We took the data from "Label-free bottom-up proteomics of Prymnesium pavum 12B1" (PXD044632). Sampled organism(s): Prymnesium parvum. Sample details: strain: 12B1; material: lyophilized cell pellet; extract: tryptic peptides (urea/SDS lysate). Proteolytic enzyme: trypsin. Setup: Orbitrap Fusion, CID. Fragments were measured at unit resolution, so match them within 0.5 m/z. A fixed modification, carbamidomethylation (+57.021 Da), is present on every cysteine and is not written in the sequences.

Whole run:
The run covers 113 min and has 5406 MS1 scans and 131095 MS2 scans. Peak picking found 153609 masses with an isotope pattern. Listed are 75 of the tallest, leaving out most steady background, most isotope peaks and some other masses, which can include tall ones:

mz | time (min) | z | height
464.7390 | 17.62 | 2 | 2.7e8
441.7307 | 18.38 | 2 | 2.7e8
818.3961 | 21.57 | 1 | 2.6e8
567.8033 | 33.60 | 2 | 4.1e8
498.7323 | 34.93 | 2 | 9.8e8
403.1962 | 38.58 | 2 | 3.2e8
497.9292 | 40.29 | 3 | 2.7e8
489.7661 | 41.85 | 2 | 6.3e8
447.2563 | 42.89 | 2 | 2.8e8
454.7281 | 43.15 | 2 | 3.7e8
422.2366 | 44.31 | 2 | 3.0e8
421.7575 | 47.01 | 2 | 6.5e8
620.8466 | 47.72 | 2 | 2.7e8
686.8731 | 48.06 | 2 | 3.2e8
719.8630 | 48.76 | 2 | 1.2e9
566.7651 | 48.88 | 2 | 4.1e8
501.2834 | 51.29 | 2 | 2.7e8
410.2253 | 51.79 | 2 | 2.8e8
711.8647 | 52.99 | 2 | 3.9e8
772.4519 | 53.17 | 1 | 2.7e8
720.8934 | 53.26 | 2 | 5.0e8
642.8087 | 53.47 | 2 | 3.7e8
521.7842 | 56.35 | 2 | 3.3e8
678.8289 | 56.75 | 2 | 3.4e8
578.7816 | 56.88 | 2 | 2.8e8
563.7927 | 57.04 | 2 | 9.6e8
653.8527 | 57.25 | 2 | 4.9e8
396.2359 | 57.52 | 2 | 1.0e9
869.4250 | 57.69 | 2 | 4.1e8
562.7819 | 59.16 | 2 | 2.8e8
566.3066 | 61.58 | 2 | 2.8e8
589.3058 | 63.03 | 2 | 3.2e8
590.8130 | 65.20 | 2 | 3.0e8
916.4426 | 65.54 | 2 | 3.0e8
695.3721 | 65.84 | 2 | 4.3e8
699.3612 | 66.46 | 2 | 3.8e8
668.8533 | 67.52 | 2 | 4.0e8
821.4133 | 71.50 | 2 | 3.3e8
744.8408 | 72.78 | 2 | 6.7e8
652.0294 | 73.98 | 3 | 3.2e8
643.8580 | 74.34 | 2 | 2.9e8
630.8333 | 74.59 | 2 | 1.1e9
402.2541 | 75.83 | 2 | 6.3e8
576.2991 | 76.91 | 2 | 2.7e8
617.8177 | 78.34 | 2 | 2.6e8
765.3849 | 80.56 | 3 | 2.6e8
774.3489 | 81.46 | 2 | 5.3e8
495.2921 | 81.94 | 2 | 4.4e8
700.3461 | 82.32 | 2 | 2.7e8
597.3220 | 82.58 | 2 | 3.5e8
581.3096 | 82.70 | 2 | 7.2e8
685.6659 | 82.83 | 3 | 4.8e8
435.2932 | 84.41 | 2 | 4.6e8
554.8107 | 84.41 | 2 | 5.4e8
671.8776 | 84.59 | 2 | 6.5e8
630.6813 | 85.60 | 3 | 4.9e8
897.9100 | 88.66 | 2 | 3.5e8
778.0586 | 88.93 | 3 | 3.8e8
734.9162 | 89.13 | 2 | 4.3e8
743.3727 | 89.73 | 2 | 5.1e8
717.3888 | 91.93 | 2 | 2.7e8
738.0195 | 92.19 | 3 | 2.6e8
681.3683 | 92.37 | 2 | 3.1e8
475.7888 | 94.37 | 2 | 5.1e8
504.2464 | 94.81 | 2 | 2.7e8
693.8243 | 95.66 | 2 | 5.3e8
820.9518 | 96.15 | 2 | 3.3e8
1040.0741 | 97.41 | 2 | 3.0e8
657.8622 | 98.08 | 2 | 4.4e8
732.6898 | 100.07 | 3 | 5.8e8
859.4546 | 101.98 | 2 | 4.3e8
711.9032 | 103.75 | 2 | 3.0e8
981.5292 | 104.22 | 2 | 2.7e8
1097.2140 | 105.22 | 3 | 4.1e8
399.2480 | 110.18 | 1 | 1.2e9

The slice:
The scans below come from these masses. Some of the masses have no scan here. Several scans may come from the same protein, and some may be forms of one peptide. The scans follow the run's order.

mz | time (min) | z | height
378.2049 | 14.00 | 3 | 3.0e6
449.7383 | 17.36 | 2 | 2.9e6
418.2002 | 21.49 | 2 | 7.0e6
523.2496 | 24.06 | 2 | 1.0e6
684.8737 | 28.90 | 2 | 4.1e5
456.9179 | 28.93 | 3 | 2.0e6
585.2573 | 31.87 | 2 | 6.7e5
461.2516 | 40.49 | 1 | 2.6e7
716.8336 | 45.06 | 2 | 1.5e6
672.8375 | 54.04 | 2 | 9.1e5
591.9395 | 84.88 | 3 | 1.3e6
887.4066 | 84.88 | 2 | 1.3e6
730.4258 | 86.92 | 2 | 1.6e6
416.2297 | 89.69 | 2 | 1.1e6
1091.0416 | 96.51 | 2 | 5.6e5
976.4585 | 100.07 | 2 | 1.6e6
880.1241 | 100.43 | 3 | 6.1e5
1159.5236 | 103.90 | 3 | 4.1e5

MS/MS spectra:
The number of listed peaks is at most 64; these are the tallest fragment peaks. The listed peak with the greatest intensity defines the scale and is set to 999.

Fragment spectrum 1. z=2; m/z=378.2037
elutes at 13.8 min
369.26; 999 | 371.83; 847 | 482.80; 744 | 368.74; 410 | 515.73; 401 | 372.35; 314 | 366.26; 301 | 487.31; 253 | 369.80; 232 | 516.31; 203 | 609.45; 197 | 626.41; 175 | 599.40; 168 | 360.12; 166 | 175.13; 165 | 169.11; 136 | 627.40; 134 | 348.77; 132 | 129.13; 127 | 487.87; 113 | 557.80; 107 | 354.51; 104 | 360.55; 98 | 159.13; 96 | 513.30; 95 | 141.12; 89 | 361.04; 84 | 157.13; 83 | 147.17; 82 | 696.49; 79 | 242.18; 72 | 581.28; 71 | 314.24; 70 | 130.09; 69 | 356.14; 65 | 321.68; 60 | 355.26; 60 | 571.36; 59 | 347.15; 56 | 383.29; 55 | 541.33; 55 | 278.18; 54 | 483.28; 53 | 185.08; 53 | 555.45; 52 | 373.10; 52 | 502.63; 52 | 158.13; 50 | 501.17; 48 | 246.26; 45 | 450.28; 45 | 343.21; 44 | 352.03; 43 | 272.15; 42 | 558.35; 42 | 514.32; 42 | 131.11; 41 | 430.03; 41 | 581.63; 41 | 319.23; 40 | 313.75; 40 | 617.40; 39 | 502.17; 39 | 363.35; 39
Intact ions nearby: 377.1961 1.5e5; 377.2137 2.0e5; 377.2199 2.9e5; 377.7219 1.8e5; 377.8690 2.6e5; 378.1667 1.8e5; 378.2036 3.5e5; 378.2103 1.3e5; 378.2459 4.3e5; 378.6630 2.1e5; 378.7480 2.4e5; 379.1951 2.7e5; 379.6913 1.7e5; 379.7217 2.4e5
Assigned peaks: 157.13 (y1-H2O) | 175.13 (y1) | 272.15 (y2) | 368.74 (precursor-H2O++) | 581.28 (b6)
Proposed sequence: LSDAPPR
Probability: 30%
Other possibilities: LAPSDPR (25%)
The evidence is split between these peptides.

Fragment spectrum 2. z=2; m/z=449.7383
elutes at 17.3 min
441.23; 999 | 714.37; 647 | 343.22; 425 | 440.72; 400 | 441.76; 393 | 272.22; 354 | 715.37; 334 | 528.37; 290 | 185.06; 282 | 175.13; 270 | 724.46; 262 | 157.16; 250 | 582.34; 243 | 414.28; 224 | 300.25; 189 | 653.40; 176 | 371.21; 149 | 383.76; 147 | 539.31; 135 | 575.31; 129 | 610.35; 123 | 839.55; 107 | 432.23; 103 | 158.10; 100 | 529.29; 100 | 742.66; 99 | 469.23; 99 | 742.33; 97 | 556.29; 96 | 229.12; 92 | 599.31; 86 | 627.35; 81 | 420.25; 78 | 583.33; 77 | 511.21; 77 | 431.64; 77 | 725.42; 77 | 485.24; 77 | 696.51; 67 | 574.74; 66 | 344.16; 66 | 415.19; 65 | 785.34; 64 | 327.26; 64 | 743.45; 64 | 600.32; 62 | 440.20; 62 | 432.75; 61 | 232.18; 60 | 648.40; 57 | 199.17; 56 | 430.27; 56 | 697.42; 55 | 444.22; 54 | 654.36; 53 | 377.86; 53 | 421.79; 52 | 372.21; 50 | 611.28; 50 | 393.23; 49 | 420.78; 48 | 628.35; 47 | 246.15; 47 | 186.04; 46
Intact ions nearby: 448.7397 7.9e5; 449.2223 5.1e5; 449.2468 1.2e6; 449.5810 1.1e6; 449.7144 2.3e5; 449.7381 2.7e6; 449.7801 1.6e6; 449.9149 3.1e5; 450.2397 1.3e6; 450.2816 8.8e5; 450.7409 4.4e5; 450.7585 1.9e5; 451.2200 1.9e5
Assigned peaks: 157.16 (a2 or y1-H2O) | 175.13 (y1) | 185.06 (b2) | 272.22 (y2 or a3) | 300.25 (b3 or y6++) | 343.22 (y3) | 371.21 (b4) | 372.21 (b4 13C) | 393.23 (y8++) | 414.28 (y4) | 415.19 (y4 13C) | 441.23 (precursor-H2O++) | 485.24 (b5) | 511.21 (y5-NH3) | 528.37 (y5) | 529.29 (y5 13C) | 539.31 (b6-NH3) | 556.29 (b6) | 582.34 (y6-NH3) | 583.33 (y6-NH3 13C) | 599.31 (y6) | 610.35 (b7-NH3) | 611.28 (b7-NH3 13C) | 627.35 (b7) | 714.37 (y7) | 715.37 (y7 13C) | 724.46 (b8) | 725.42 (b8 13C) | 785.34 (y8)
Proposed sequence: LADANAAPR
Probability: 99%

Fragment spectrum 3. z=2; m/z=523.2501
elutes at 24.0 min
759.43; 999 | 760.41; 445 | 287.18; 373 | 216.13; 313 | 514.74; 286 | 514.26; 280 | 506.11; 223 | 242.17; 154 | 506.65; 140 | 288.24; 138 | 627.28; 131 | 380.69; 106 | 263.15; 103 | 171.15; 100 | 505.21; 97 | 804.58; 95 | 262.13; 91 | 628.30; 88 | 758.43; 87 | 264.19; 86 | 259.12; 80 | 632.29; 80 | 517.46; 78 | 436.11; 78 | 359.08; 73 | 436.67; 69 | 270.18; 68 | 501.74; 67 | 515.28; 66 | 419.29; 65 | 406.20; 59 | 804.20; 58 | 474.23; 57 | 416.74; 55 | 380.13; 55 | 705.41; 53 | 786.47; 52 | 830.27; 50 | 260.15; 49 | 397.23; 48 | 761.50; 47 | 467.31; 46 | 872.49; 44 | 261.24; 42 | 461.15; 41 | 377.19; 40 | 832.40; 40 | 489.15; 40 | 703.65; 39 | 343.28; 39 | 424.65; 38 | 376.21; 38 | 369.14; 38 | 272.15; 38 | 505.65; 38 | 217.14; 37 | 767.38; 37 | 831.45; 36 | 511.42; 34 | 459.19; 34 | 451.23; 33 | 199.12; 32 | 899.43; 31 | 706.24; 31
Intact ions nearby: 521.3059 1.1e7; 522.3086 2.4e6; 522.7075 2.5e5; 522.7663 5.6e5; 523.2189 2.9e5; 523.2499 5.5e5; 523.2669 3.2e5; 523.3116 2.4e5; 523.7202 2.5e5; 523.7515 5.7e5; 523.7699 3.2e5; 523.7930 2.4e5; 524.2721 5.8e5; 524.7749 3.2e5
Assigned peaks: 216.13 (b3) | 259.12 (a4) | 287.18 (b4) | 419.29 (y4-NH3) | 436.11 (y4) | 514.26 (precursor-H2O++) | 759.43 (y7) | 760.41 (y7 13C) | 899.43 (b10)
Proposed sequence: SGAAPPEASMK
Probability: 75%

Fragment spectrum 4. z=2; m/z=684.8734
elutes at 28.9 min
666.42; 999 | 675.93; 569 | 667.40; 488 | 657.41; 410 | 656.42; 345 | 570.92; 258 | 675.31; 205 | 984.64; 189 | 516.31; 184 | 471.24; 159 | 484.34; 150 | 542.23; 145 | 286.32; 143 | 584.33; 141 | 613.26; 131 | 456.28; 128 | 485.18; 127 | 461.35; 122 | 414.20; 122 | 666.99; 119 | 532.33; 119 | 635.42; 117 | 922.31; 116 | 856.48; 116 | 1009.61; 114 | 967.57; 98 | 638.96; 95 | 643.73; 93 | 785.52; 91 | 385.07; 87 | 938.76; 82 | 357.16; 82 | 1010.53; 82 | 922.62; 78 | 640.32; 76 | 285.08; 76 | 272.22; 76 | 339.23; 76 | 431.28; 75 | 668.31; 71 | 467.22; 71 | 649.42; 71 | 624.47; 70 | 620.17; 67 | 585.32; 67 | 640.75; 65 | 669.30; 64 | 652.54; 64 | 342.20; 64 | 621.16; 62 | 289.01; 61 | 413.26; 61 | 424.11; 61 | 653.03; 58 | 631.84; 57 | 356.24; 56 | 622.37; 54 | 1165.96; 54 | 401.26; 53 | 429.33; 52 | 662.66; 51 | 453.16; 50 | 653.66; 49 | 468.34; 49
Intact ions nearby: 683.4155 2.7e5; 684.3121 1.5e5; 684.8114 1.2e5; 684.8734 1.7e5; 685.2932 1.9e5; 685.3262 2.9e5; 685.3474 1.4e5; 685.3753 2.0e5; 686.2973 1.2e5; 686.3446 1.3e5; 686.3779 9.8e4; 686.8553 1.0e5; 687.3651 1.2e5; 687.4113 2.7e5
Assigned peaks: 286.32 (b3) | 357.16 (a4) | 385.07 (b4) | 413.26 (y4-H2O) | 414.20 (y4-NH3) | 431.28 (y4) | 542.23 (y10++ or y5-H2O) | 570.92 (y11++) | 584.33 (b6) | 585.32 (b6 13C) | 635.42 (y12++) | 640.32 (y6-NH3) | 657.41 (y6) | 675.93 (precursor-H2O++) | 785.52 (y7) | 856.48 (y8) | 938.76 (b9) | 967.57 (y9-NH3) | 984.64 (y9)
Proposed sequence: VEGVQAKPELNGK
Probability: 99%

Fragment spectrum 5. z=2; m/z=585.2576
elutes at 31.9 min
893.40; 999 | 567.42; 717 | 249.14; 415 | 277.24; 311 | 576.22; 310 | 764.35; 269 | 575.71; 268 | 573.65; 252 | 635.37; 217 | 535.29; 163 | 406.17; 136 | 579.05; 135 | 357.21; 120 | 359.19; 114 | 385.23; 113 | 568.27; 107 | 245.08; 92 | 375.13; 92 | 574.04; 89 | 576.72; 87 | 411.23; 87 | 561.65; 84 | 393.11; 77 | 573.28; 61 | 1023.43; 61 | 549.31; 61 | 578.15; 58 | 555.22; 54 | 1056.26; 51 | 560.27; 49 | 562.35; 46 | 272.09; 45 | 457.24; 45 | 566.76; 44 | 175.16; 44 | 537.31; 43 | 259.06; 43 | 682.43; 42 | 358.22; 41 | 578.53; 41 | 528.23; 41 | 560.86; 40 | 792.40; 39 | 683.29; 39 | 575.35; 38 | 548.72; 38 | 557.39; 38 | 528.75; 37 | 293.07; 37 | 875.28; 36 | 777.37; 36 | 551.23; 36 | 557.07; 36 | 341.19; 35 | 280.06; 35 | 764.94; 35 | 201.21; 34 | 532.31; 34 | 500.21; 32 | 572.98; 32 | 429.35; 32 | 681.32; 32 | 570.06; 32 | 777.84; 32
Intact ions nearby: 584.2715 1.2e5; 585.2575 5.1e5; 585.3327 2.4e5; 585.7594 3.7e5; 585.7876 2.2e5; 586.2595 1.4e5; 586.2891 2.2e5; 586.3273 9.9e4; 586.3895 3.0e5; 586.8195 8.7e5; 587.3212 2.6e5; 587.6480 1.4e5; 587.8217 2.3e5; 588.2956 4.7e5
Assigned peaks: 245.08 (y2-NH3) | 249.14 (a2) | 277.24 (b2) | 375.13 (y3-H2O) | 393.11 (y3) | 406.17 (b3) | 528.75 (y9++) | 535.29 (b4) | 560.27 (y5-H2O) | 576.22 (precursor-H2O++) | 635.37 (y6) | 764.35 (y7) | 777.37 (b7) | 893.40 (y8) | 1023.43 (b9)
Proposed sequence: LYEEGGQMDK
Probability: 99%

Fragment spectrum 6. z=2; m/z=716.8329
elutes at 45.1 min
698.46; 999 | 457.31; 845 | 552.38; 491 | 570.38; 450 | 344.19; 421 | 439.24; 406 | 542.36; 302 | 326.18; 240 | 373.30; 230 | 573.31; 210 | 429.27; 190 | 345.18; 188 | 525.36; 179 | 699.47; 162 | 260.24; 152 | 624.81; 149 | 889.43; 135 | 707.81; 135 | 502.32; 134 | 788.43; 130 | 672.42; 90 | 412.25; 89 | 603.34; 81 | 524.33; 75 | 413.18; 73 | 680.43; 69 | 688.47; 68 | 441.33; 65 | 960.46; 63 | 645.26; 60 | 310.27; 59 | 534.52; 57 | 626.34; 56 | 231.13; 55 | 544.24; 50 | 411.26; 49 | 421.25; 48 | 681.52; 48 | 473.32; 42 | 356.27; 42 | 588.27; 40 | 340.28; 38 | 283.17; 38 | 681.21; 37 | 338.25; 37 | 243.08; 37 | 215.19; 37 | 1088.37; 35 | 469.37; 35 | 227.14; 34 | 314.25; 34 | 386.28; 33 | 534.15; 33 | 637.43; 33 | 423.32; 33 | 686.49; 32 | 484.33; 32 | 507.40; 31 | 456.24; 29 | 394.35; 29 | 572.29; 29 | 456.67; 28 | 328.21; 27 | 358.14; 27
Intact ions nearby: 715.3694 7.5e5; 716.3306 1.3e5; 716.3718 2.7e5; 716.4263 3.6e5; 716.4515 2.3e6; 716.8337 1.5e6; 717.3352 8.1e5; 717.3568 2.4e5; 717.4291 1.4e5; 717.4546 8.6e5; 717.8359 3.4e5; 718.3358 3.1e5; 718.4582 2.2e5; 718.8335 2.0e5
Assigned peaks: 345.18 (b3 or y3) | 456.24 (b4-NH3) | 473.32 (b4) | 544.24 (b5) | 603.34 (y5-NH3) | 624.81 (y11++) | 645.26 (b6) | 672.42 (y12-H2O++) | 698.46 (b7-H2O) | 699.47 (b7-H2O 13C) | 707.81 (precursor-H2O++) | 788.43 (y7) | 889.43 (y8) | 960.46 (y9) | 1088.37 (b10)
Proposed sequence: AICQATAPCDGIR
Probability: 99%

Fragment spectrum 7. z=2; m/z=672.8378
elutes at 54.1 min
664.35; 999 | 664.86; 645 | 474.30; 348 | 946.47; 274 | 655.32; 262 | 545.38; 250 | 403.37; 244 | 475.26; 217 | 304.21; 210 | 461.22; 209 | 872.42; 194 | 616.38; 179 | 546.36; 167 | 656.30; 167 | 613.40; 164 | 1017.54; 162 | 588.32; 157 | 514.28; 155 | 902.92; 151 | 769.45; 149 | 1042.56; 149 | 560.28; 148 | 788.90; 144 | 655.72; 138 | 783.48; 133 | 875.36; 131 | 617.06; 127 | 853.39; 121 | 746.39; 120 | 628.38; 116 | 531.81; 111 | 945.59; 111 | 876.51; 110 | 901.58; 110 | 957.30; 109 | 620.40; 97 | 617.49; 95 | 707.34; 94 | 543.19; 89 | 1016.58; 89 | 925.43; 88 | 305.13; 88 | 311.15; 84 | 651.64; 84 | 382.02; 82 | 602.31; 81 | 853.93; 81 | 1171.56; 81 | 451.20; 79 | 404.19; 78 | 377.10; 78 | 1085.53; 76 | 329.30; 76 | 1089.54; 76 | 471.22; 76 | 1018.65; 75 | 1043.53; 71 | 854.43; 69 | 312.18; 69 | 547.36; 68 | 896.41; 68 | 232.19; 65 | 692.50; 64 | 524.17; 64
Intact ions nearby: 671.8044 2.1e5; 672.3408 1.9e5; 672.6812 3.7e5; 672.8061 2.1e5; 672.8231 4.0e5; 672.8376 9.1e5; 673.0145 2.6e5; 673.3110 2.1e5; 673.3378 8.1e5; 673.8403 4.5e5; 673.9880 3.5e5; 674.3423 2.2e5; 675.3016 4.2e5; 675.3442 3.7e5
Assigned peaks: 304.21 (y2) | 311.15 (b4-H2O) | 329.30 (b4) | 403.37 (y3) | 404.19 (y3 13C) | 471.22 (b6) | 474.30 (y4) | 545.38 (y5) | 616.38 (y6) | 853.39 (b10-H2O) | 945.59 (y9) | 1016.58 (y10)
Proposed sequence: AASVAAEEAAAVER
Probability: 99%

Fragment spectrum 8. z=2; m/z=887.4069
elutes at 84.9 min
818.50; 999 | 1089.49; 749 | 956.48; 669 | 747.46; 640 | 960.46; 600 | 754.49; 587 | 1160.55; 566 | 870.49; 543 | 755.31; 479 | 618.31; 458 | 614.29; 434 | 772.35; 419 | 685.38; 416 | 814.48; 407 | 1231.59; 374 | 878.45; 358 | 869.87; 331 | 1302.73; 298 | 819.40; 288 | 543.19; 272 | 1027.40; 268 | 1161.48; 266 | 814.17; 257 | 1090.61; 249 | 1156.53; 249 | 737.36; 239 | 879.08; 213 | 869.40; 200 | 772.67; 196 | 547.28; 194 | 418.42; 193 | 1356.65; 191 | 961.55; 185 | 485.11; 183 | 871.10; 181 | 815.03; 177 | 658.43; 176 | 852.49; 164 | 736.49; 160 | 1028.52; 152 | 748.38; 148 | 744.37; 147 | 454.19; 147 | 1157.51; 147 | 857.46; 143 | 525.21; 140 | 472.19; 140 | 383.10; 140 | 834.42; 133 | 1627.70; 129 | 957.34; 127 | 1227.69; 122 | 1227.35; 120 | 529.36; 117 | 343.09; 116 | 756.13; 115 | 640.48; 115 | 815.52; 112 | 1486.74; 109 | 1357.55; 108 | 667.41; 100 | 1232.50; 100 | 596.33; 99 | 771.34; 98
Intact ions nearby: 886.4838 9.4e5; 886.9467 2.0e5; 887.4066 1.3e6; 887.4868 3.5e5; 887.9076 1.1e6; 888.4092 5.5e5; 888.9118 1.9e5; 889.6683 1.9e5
Assigned peaks: 383.10 (b4-H2O) | 454.19 (b5-H2O) | 472.19 (b5) | 525.21 (b6-H2O) | 529.36 (y5-H2O) | 543.19 (b6) | 547.28 (y5) | 596.33 (b7-H2O) | 614.29 (b7) | 618.31 (y6) | 667.41 (b8-H2O) | 685.38 (b8) | 747.46 (y7) | 748.38 (y7 13C) | 814.48 (b9) | 818.50 (y8) | 819.40 (y8 13C) | 857.46 (a10) | 878.45 (precursor-H2O++) | 956.48 (b11) | 957.34 (b11 13C) | 960.46 (y10) | 961.55 (y10 13C) | 1027.40 (b12) | 1028.52 (b12 13C) | 1089.49 (y11) | 1090.61 (y11 13C) | 1156.53 (b13) | 1157.51 (b13 13C) | 1160.55 (y12) | 1161.48 (y12 13C) | 1227.69 (b14) | 1231.59 (y13) | 1232.50 (y13 13C) | 1302.73 (y14) | 1356.65 (b15) | 1357.55 (b15 13C) | 1627.70 (b18)
Proposed sequence: AEAEAAAAEAAAEAEEAAK
Probability: 99%

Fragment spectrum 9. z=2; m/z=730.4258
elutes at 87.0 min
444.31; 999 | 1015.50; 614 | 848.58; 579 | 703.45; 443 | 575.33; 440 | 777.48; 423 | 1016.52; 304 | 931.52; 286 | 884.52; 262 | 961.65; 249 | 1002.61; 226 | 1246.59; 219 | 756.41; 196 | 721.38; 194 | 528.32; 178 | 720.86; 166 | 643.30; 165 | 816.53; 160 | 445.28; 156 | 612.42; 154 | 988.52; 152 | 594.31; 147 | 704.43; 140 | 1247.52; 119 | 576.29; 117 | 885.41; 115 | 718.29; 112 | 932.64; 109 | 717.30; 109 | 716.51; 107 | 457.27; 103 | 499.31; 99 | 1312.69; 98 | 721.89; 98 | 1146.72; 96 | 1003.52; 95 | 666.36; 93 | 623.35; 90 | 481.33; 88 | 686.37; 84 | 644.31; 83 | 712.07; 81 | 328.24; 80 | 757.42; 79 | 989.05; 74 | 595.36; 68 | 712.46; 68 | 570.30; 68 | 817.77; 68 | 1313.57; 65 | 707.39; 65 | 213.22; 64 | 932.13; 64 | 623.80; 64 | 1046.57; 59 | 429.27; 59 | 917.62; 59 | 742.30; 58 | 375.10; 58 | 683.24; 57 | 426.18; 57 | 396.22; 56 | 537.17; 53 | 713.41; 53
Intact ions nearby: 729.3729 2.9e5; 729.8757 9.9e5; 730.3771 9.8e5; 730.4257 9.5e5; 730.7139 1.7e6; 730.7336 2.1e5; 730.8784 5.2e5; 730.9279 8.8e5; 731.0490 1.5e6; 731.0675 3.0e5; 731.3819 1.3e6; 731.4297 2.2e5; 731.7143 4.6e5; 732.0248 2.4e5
Assigned peaks: 481.33 (b5-H2O or y9++) | 499.31 (b5) | 594.31 (b6-H2O) | 612.42 (b6) | 623.35 (y5) | 666.36 (b7-NH3) | 683.24 (b7) | 721.38 (precursor-H2O++) | 777.48 (y7) | 848.58 (y8) | 961.65 (y9) | 1146.72 (y11)
Proposed sequence: ITVNAIAPGYVLTK
Probability: 90%

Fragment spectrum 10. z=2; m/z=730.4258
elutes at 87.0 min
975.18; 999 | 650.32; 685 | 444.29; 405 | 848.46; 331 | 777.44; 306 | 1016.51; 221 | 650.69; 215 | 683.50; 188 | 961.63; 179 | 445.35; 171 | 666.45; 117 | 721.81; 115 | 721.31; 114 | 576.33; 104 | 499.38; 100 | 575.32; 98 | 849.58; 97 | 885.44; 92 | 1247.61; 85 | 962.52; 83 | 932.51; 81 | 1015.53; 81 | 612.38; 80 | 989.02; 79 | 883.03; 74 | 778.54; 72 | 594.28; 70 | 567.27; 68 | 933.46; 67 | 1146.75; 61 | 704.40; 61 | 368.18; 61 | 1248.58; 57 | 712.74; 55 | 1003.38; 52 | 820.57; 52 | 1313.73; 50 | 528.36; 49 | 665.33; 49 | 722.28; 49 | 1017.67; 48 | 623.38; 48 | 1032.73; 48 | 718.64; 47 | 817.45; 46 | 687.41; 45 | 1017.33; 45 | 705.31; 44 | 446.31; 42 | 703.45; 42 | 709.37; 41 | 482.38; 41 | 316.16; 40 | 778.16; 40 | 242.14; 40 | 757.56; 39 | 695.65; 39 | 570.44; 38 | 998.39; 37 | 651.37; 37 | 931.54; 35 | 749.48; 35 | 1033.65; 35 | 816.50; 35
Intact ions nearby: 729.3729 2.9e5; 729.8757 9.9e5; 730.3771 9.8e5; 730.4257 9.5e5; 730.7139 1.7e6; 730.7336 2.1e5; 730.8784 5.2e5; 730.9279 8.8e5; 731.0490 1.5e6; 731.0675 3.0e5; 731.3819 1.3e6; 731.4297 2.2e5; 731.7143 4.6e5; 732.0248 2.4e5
Same precursor as scan 9 and at about the same time. The peaks in common include that scan's b5, b6, b7, y5, y7, y8, y9 and y11.
Assigned peaks: 482.38 (b5-NH3) | 499.38 (b5) | 612.38 (b6) | 623.38 (y5) | 665.33 (b7-H2O) | 666.45 (b7-NH3) | 683.50 (b7) | 721.31 (precursor-H2O++) | 777.44 (y7) | 820.57 (b9-NH3) | 848.46 (y8) | 849.58 (y8 13C) | 961.63 (y9) | 962.52 (y9 13C) | 1015.53 (y10-NH3) | 1032.73 (y10) | 1033.65 (y10 13C) | 1146.75 (y11) | 1313.73 (b13)
Proposed sequence: ITVNAIAPGYVLTK
Probability: 99%

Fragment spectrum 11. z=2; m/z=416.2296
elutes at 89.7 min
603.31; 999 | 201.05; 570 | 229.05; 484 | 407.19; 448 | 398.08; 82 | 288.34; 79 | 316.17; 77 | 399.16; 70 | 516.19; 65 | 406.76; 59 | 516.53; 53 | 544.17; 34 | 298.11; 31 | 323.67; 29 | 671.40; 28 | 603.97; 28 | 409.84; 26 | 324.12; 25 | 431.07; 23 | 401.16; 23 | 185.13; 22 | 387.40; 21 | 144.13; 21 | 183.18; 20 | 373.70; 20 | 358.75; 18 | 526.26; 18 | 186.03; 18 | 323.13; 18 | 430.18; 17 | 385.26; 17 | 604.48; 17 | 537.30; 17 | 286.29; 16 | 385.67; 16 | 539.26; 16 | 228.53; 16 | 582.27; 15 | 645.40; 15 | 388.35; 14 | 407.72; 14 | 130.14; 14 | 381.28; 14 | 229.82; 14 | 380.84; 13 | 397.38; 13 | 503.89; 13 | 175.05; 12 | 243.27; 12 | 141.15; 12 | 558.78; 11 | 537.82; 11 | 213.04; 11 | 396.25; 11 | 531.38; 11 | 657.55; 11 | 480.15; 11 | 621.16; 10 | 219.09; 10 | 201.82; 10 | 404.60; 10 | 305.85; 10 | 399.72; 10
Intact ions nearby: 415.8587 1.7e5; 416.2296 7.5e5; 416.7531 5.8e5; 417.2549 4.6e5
Assigned peaks: 201.05 (a2) | 229.05 (b2) | 298.11 (b3-H2O) | 316.17 (b3) | 401.16 (y3) | 407.19 (precursor-H2O++) | 431.07 (b4) | 544.17 (b5) | 603.31 (y5)
Proposed sequence: DLSDLLR
Probability: 98%

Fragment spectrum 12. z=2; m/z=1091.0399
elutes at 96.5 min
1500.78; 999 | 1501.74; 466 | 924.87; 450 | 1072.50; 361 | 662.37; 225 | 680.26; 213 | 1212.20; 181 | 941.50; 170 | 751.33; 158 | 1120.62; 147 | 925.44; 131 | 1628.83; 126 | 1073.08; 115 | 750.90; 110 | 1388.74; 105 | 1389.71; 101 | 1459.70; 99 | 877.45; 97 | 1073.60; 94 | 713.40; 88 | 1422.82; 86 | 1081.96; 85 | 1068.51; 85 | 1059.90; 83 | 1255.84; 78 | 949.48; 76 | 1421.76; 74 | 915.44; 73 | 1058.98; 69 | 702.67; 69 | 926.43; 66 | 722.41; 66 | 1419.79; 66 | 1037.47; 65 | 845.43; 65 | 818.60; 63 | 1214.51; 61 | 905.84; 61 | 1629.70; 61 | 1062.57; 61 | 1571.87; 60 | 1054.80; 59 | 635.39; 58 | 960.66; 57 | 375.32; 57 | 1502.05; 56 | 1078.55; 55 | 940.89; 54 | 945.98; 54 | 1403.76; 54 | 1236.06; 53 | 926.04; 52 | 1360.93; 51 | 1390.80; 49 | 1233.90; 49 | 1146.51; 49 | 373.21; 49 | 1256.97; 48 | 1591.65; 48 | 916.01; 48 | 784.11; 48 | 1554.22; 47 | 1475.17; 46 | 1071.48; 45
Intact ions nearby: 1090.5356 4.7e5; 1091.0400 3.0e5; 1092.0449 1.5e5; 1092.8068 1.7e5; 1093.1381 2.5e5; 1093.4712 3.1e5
Assigned peaks: 375.32 (y3) | 662.37 (b7-H2O) | 680.26 (b7) | 751.33 (y15++) | 877.45 (y8) | 1120.62 (y11) | 1214.51 (b13-H2O) | 1403.76 (y14) | 1500.78 (y15) | 1501.74 (y15 13C) | 1571.87 (y16) | 1628.83 (y17) | 1629.70 (y17 13C)
Proposed sequence: FYGALGAPPADTAAGTCALLSR via the M+1 peak
Probability: 90%

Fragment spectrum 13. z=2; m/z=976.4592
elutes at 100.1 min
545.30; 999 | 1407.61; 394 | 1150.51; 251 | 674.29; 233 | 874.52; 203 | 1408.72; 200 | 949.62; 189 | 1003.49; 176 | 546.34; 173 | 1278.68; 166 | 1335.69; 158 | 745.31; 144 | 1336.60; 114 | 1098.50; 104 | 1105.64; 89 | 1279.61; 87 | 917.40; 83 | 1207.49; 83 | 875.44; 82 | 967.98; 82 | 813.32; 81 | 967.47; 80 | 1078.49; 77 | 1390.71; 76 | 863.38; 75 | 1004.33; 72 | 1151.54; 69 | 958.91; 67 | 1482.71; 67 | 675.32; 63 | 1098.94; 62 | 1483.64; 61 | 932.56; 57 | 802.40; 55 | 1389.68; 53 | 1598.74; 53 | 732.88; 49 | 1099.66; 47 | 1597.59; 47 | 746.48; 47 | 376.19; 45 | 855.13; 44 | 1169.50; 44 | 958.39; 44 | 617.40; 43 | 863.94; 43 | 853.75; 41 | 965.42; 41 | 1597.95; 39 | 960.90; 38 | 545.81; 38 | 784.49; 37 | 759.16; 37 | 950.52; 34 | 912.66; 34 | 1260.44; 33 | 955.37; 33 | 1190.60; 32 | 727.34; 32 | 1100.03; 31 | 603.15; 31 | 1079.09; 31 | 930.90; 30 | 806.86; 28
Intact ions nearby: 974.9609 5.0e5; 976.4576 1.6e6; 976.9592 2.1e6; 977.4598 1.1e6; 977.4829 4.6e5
Assigned peaks: 545.30 (y4) | 617.40 (b5) | 674.29 (y5 or b6) | 727.34 (y6-H2O) | 745.31 (y6) | 746.48 (y6 13C) | 784.49 (b7-H2O) | 802.40 (b7) | 863.38 (y14++) | 874.52 (y7) | 875.44 (y7 13C) | 932.56 (b8-NH3) | 949.62 (b8) | 950.52 (b8 13C) | 967.47 (precursor-H2O++) | 1003.49 (y8) | 1004.33 (y8 13C) | 1078.49 (b9) | 1150.51 (y9) | 1151.54 (y9 13C) | 1190.60 (b10-NH3) | 1207.49 (b10) | 1278.68 (b11 or y10) | 1335.69 (y11) | 1336.60 (y11 13C) | 1389.68 (b12-H2O) | 1390.71 (b12-NH3) | 1407.61 (b12) | 1408.72 (b12 13C) | 1482.71 (y12) | 1483.64 (y12 13C) | 1597.59 (y13)
Proposed sequence: LLQDFGQFEEAEPLCR
Probability: 99%

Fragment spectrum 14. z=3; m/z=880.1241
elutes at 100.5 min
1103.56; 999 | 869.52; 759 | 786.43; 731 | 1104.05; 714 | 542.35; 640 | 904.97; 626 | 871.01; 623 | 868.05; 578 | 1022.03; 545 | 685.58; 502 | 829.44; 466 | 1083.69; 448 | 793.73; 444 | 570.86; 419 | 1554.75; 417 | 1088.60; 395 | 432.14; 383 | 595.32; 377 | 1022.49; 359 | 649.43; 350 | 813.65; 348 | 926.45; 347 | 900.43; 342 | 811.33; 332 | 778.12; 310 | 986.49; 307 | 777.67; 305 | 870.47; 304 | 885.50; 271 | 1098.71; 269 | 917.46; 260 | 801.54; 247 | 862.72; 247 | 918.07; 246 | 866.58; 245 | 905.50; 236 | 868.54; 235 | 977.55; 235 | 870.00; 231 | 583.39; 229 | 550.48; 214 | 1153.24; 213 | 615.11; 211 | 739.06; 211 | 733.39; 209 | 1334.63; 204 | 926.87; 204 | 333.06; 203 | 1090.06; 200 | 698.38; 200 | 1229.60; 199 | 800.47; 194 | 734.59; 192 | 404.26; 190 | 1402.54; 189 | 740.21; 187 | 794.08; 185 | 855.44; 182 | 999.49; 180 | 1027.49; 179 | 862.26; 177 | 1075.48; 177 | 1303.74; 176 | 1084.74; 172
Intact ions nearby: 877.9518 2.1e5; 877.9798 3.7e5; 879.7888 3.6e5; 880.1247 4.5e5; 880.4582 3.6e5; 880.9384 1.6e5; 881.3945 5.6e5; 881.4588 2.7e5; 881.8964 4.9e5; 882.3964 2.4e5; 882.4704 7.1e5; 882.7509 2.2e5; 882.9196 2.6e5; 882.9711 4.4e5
Assigned peaks: 333.06 (b3) | 404.26 (a4) | 432.14 (b4) | 542.35 (y11++) | 570.86 (y12++) | 595.32 (b5) | 685.58 (y7) | 778.12 (b14++) | 786.43 (y8) | 829.44 (b7) | 868.05 (b16-H2O++) | 868.54 (y9-NH3 or b16-NH3++) | 869.52 (y17++) | 885.50 (y9) | 900.43 (b8) | 904.97 (y18++) | 917.46 (b17-H2O++) | 926.45 (b17++) | 986.49 (y19++ or y10) | 1022.03 (y20++) | 1075.48 (b20++) | 1083.69 (y11) | 1084.74 (y11 13C) | 1103.56 (y21++) | 1153.24 (y22++) | 1303.74 (y13) | 1334.63 (b12) | 1554.75 (b14)
Proposed sequence: AFNVYAYAPHSIYGPTVTPVATGIK via the M+1 peak
Probability: 99%

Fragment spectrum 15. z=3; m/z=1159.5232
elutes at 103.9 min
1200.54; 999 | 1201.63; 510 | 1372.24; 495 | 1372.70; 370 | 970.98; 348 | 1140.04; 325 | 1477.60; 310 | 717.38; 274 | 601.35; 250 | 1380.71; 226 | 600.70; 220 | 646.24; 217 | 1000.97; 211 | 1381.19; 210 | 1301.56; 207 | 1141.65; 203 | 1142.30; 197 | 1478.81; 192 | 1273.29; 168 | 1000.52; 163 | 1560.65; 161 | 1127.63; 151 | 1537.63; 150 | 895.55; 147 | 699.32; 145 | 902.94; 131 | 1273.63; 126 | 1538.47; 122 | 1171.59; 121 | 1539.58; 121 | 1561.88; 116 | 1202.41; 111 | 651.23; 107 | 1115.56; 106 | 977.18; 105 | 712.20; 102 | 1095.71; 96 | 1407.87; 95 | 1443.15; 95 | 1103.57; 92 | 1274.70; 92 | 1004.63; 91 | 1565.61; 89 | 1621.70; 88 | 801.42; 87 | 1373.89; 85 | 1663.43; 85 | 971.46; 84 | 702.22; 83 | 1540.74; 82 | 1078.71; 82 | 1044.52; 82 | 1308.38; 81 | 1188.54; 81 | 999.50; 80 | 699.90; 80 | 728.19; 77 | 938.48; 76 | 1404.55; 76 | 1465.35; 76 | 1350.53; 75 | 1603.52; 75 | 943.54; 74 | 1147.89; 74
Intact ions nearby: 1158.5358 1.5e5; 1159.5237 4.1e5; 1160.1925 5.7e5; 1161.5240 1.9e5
Assigned peaks: 600.70 (y11++) | 646.24 (b6) | 651.23 (y12++) | 699.32 (b7-H2O) | 717.38 (b7) | 1000.97 (y20++) | 1103.57 (y10) | 1200.54 (y11) | 1201.63 (y11 13C) | 1273.63 (b12) | 1274.70 (b12 13C) | 1301.56 (y12) | 1372.70 (y13) | 1373.89 (y13 13C) | 1380.71 (y27++) | 1477.60 (b14)
Proposed sequence: DVCTVAAPCDAIGFSPTAATVATPPDDAALGECR
Probability: 60%

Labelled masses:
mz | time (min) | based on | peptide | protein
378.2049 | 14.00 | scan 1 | LSDAPPR (only a guess) | -
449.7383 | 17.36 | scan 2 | LADANAAPR | Uncharacterized protein (A0AB34J362)
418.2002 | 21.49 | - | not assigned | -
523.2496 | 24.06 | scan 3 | SGAAPPEASMK (uncertain) | Uncharacterized protein (A0AB34J362), if the peptide is right
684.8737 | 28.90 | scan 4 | VEGVQAKPELNGK | Kinesin light chain (A0AB34IDV8)
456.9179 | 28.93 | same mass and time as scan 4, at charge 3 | VEGVQAKPELNGK | Kinesin light chain (A0AB34IDV8)
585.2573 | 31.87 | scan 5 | LYEEGGQMDK | WD repeat-containing protein 19 (A0AB34K5M1)
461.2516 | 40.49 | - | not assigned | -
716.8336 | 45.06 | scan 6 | AICQATAPCDGIR | Apple domain-containing protein (A0AB34ICG1)
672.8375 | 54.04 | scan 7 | AASVAAEEAAAVER | Uncharacterized protein (A0AB34J362)
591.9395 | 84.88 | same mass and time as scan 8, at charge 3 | AEAEAAAAEAAAEAEEAAK | Uncharacterized protein (A0AB34J362)
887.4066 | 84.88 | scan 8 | AEAEAAAAEAAAEAEEAAK | Uncharacterized protein (A0AB34J362)
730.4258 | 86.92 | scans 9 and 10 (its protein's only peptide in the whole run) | ITVNAIAPGYVLTK | Uncharacterized protein (A0AB34IRQ9) (rests on one peptide)
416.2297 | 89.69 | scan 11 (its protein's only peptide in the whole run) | DLSDLLR | ADP-ribosylation factor GTPase-activating protein 1 (A0AB34K9A8) (rests on one peptide)
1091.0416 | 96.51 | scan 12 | FYGALGAPPADTAAGTCALLSR via the M+1 peak | Apple domain-containing protein (A0AB34ICG1)
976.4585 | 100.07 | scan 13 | LLQDFGQFEEAEPLCR | Kinesin light chain (A0AB34IDV8)
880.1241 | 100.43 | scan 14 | AFNVYAYAPHSIYGPTVTPVATGIK via the M+1 peak | WD repeat-containing protein 19 (A0AB34K5M1)
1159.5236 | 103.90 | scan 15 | DVCTVAAPCDAIGFSPTAATVATPPDDAALGECR (uncertain) | Apple domain-containing protein (A0AB34ICG1), if the peptide is right

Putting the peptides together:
- Scans 2, 7 and 8: 3 peptides of Uncharacterized protein (AB1Y20_006950, A0AB34J362). These scans cover residues 483-515 and 876-884 of its 888 residues. Scan 3 may belong here too.
- Scans 4 and 13: 2 peptides of Kinesin light chain (AB1Y20_016335, A0AB34IDV8). These scans cover residues 194-206 and 514-529 of its 949 residues.
- Scans 5 and 14: 2 peptides of WD repeat-containing protein 19 (AB1Y20_000539, A0AB34K5M1). These scans cover residues 571-595 and 882-891 of its 1367 residues.
- Scans 6 and 12: 2 peptides of Apple domain-containing protein (AB1Y20_016331, A0AB34ICG1). These scans cover residues 112-124 and 1197-1218 of its 2262 residues. Scan 15 may belong here too.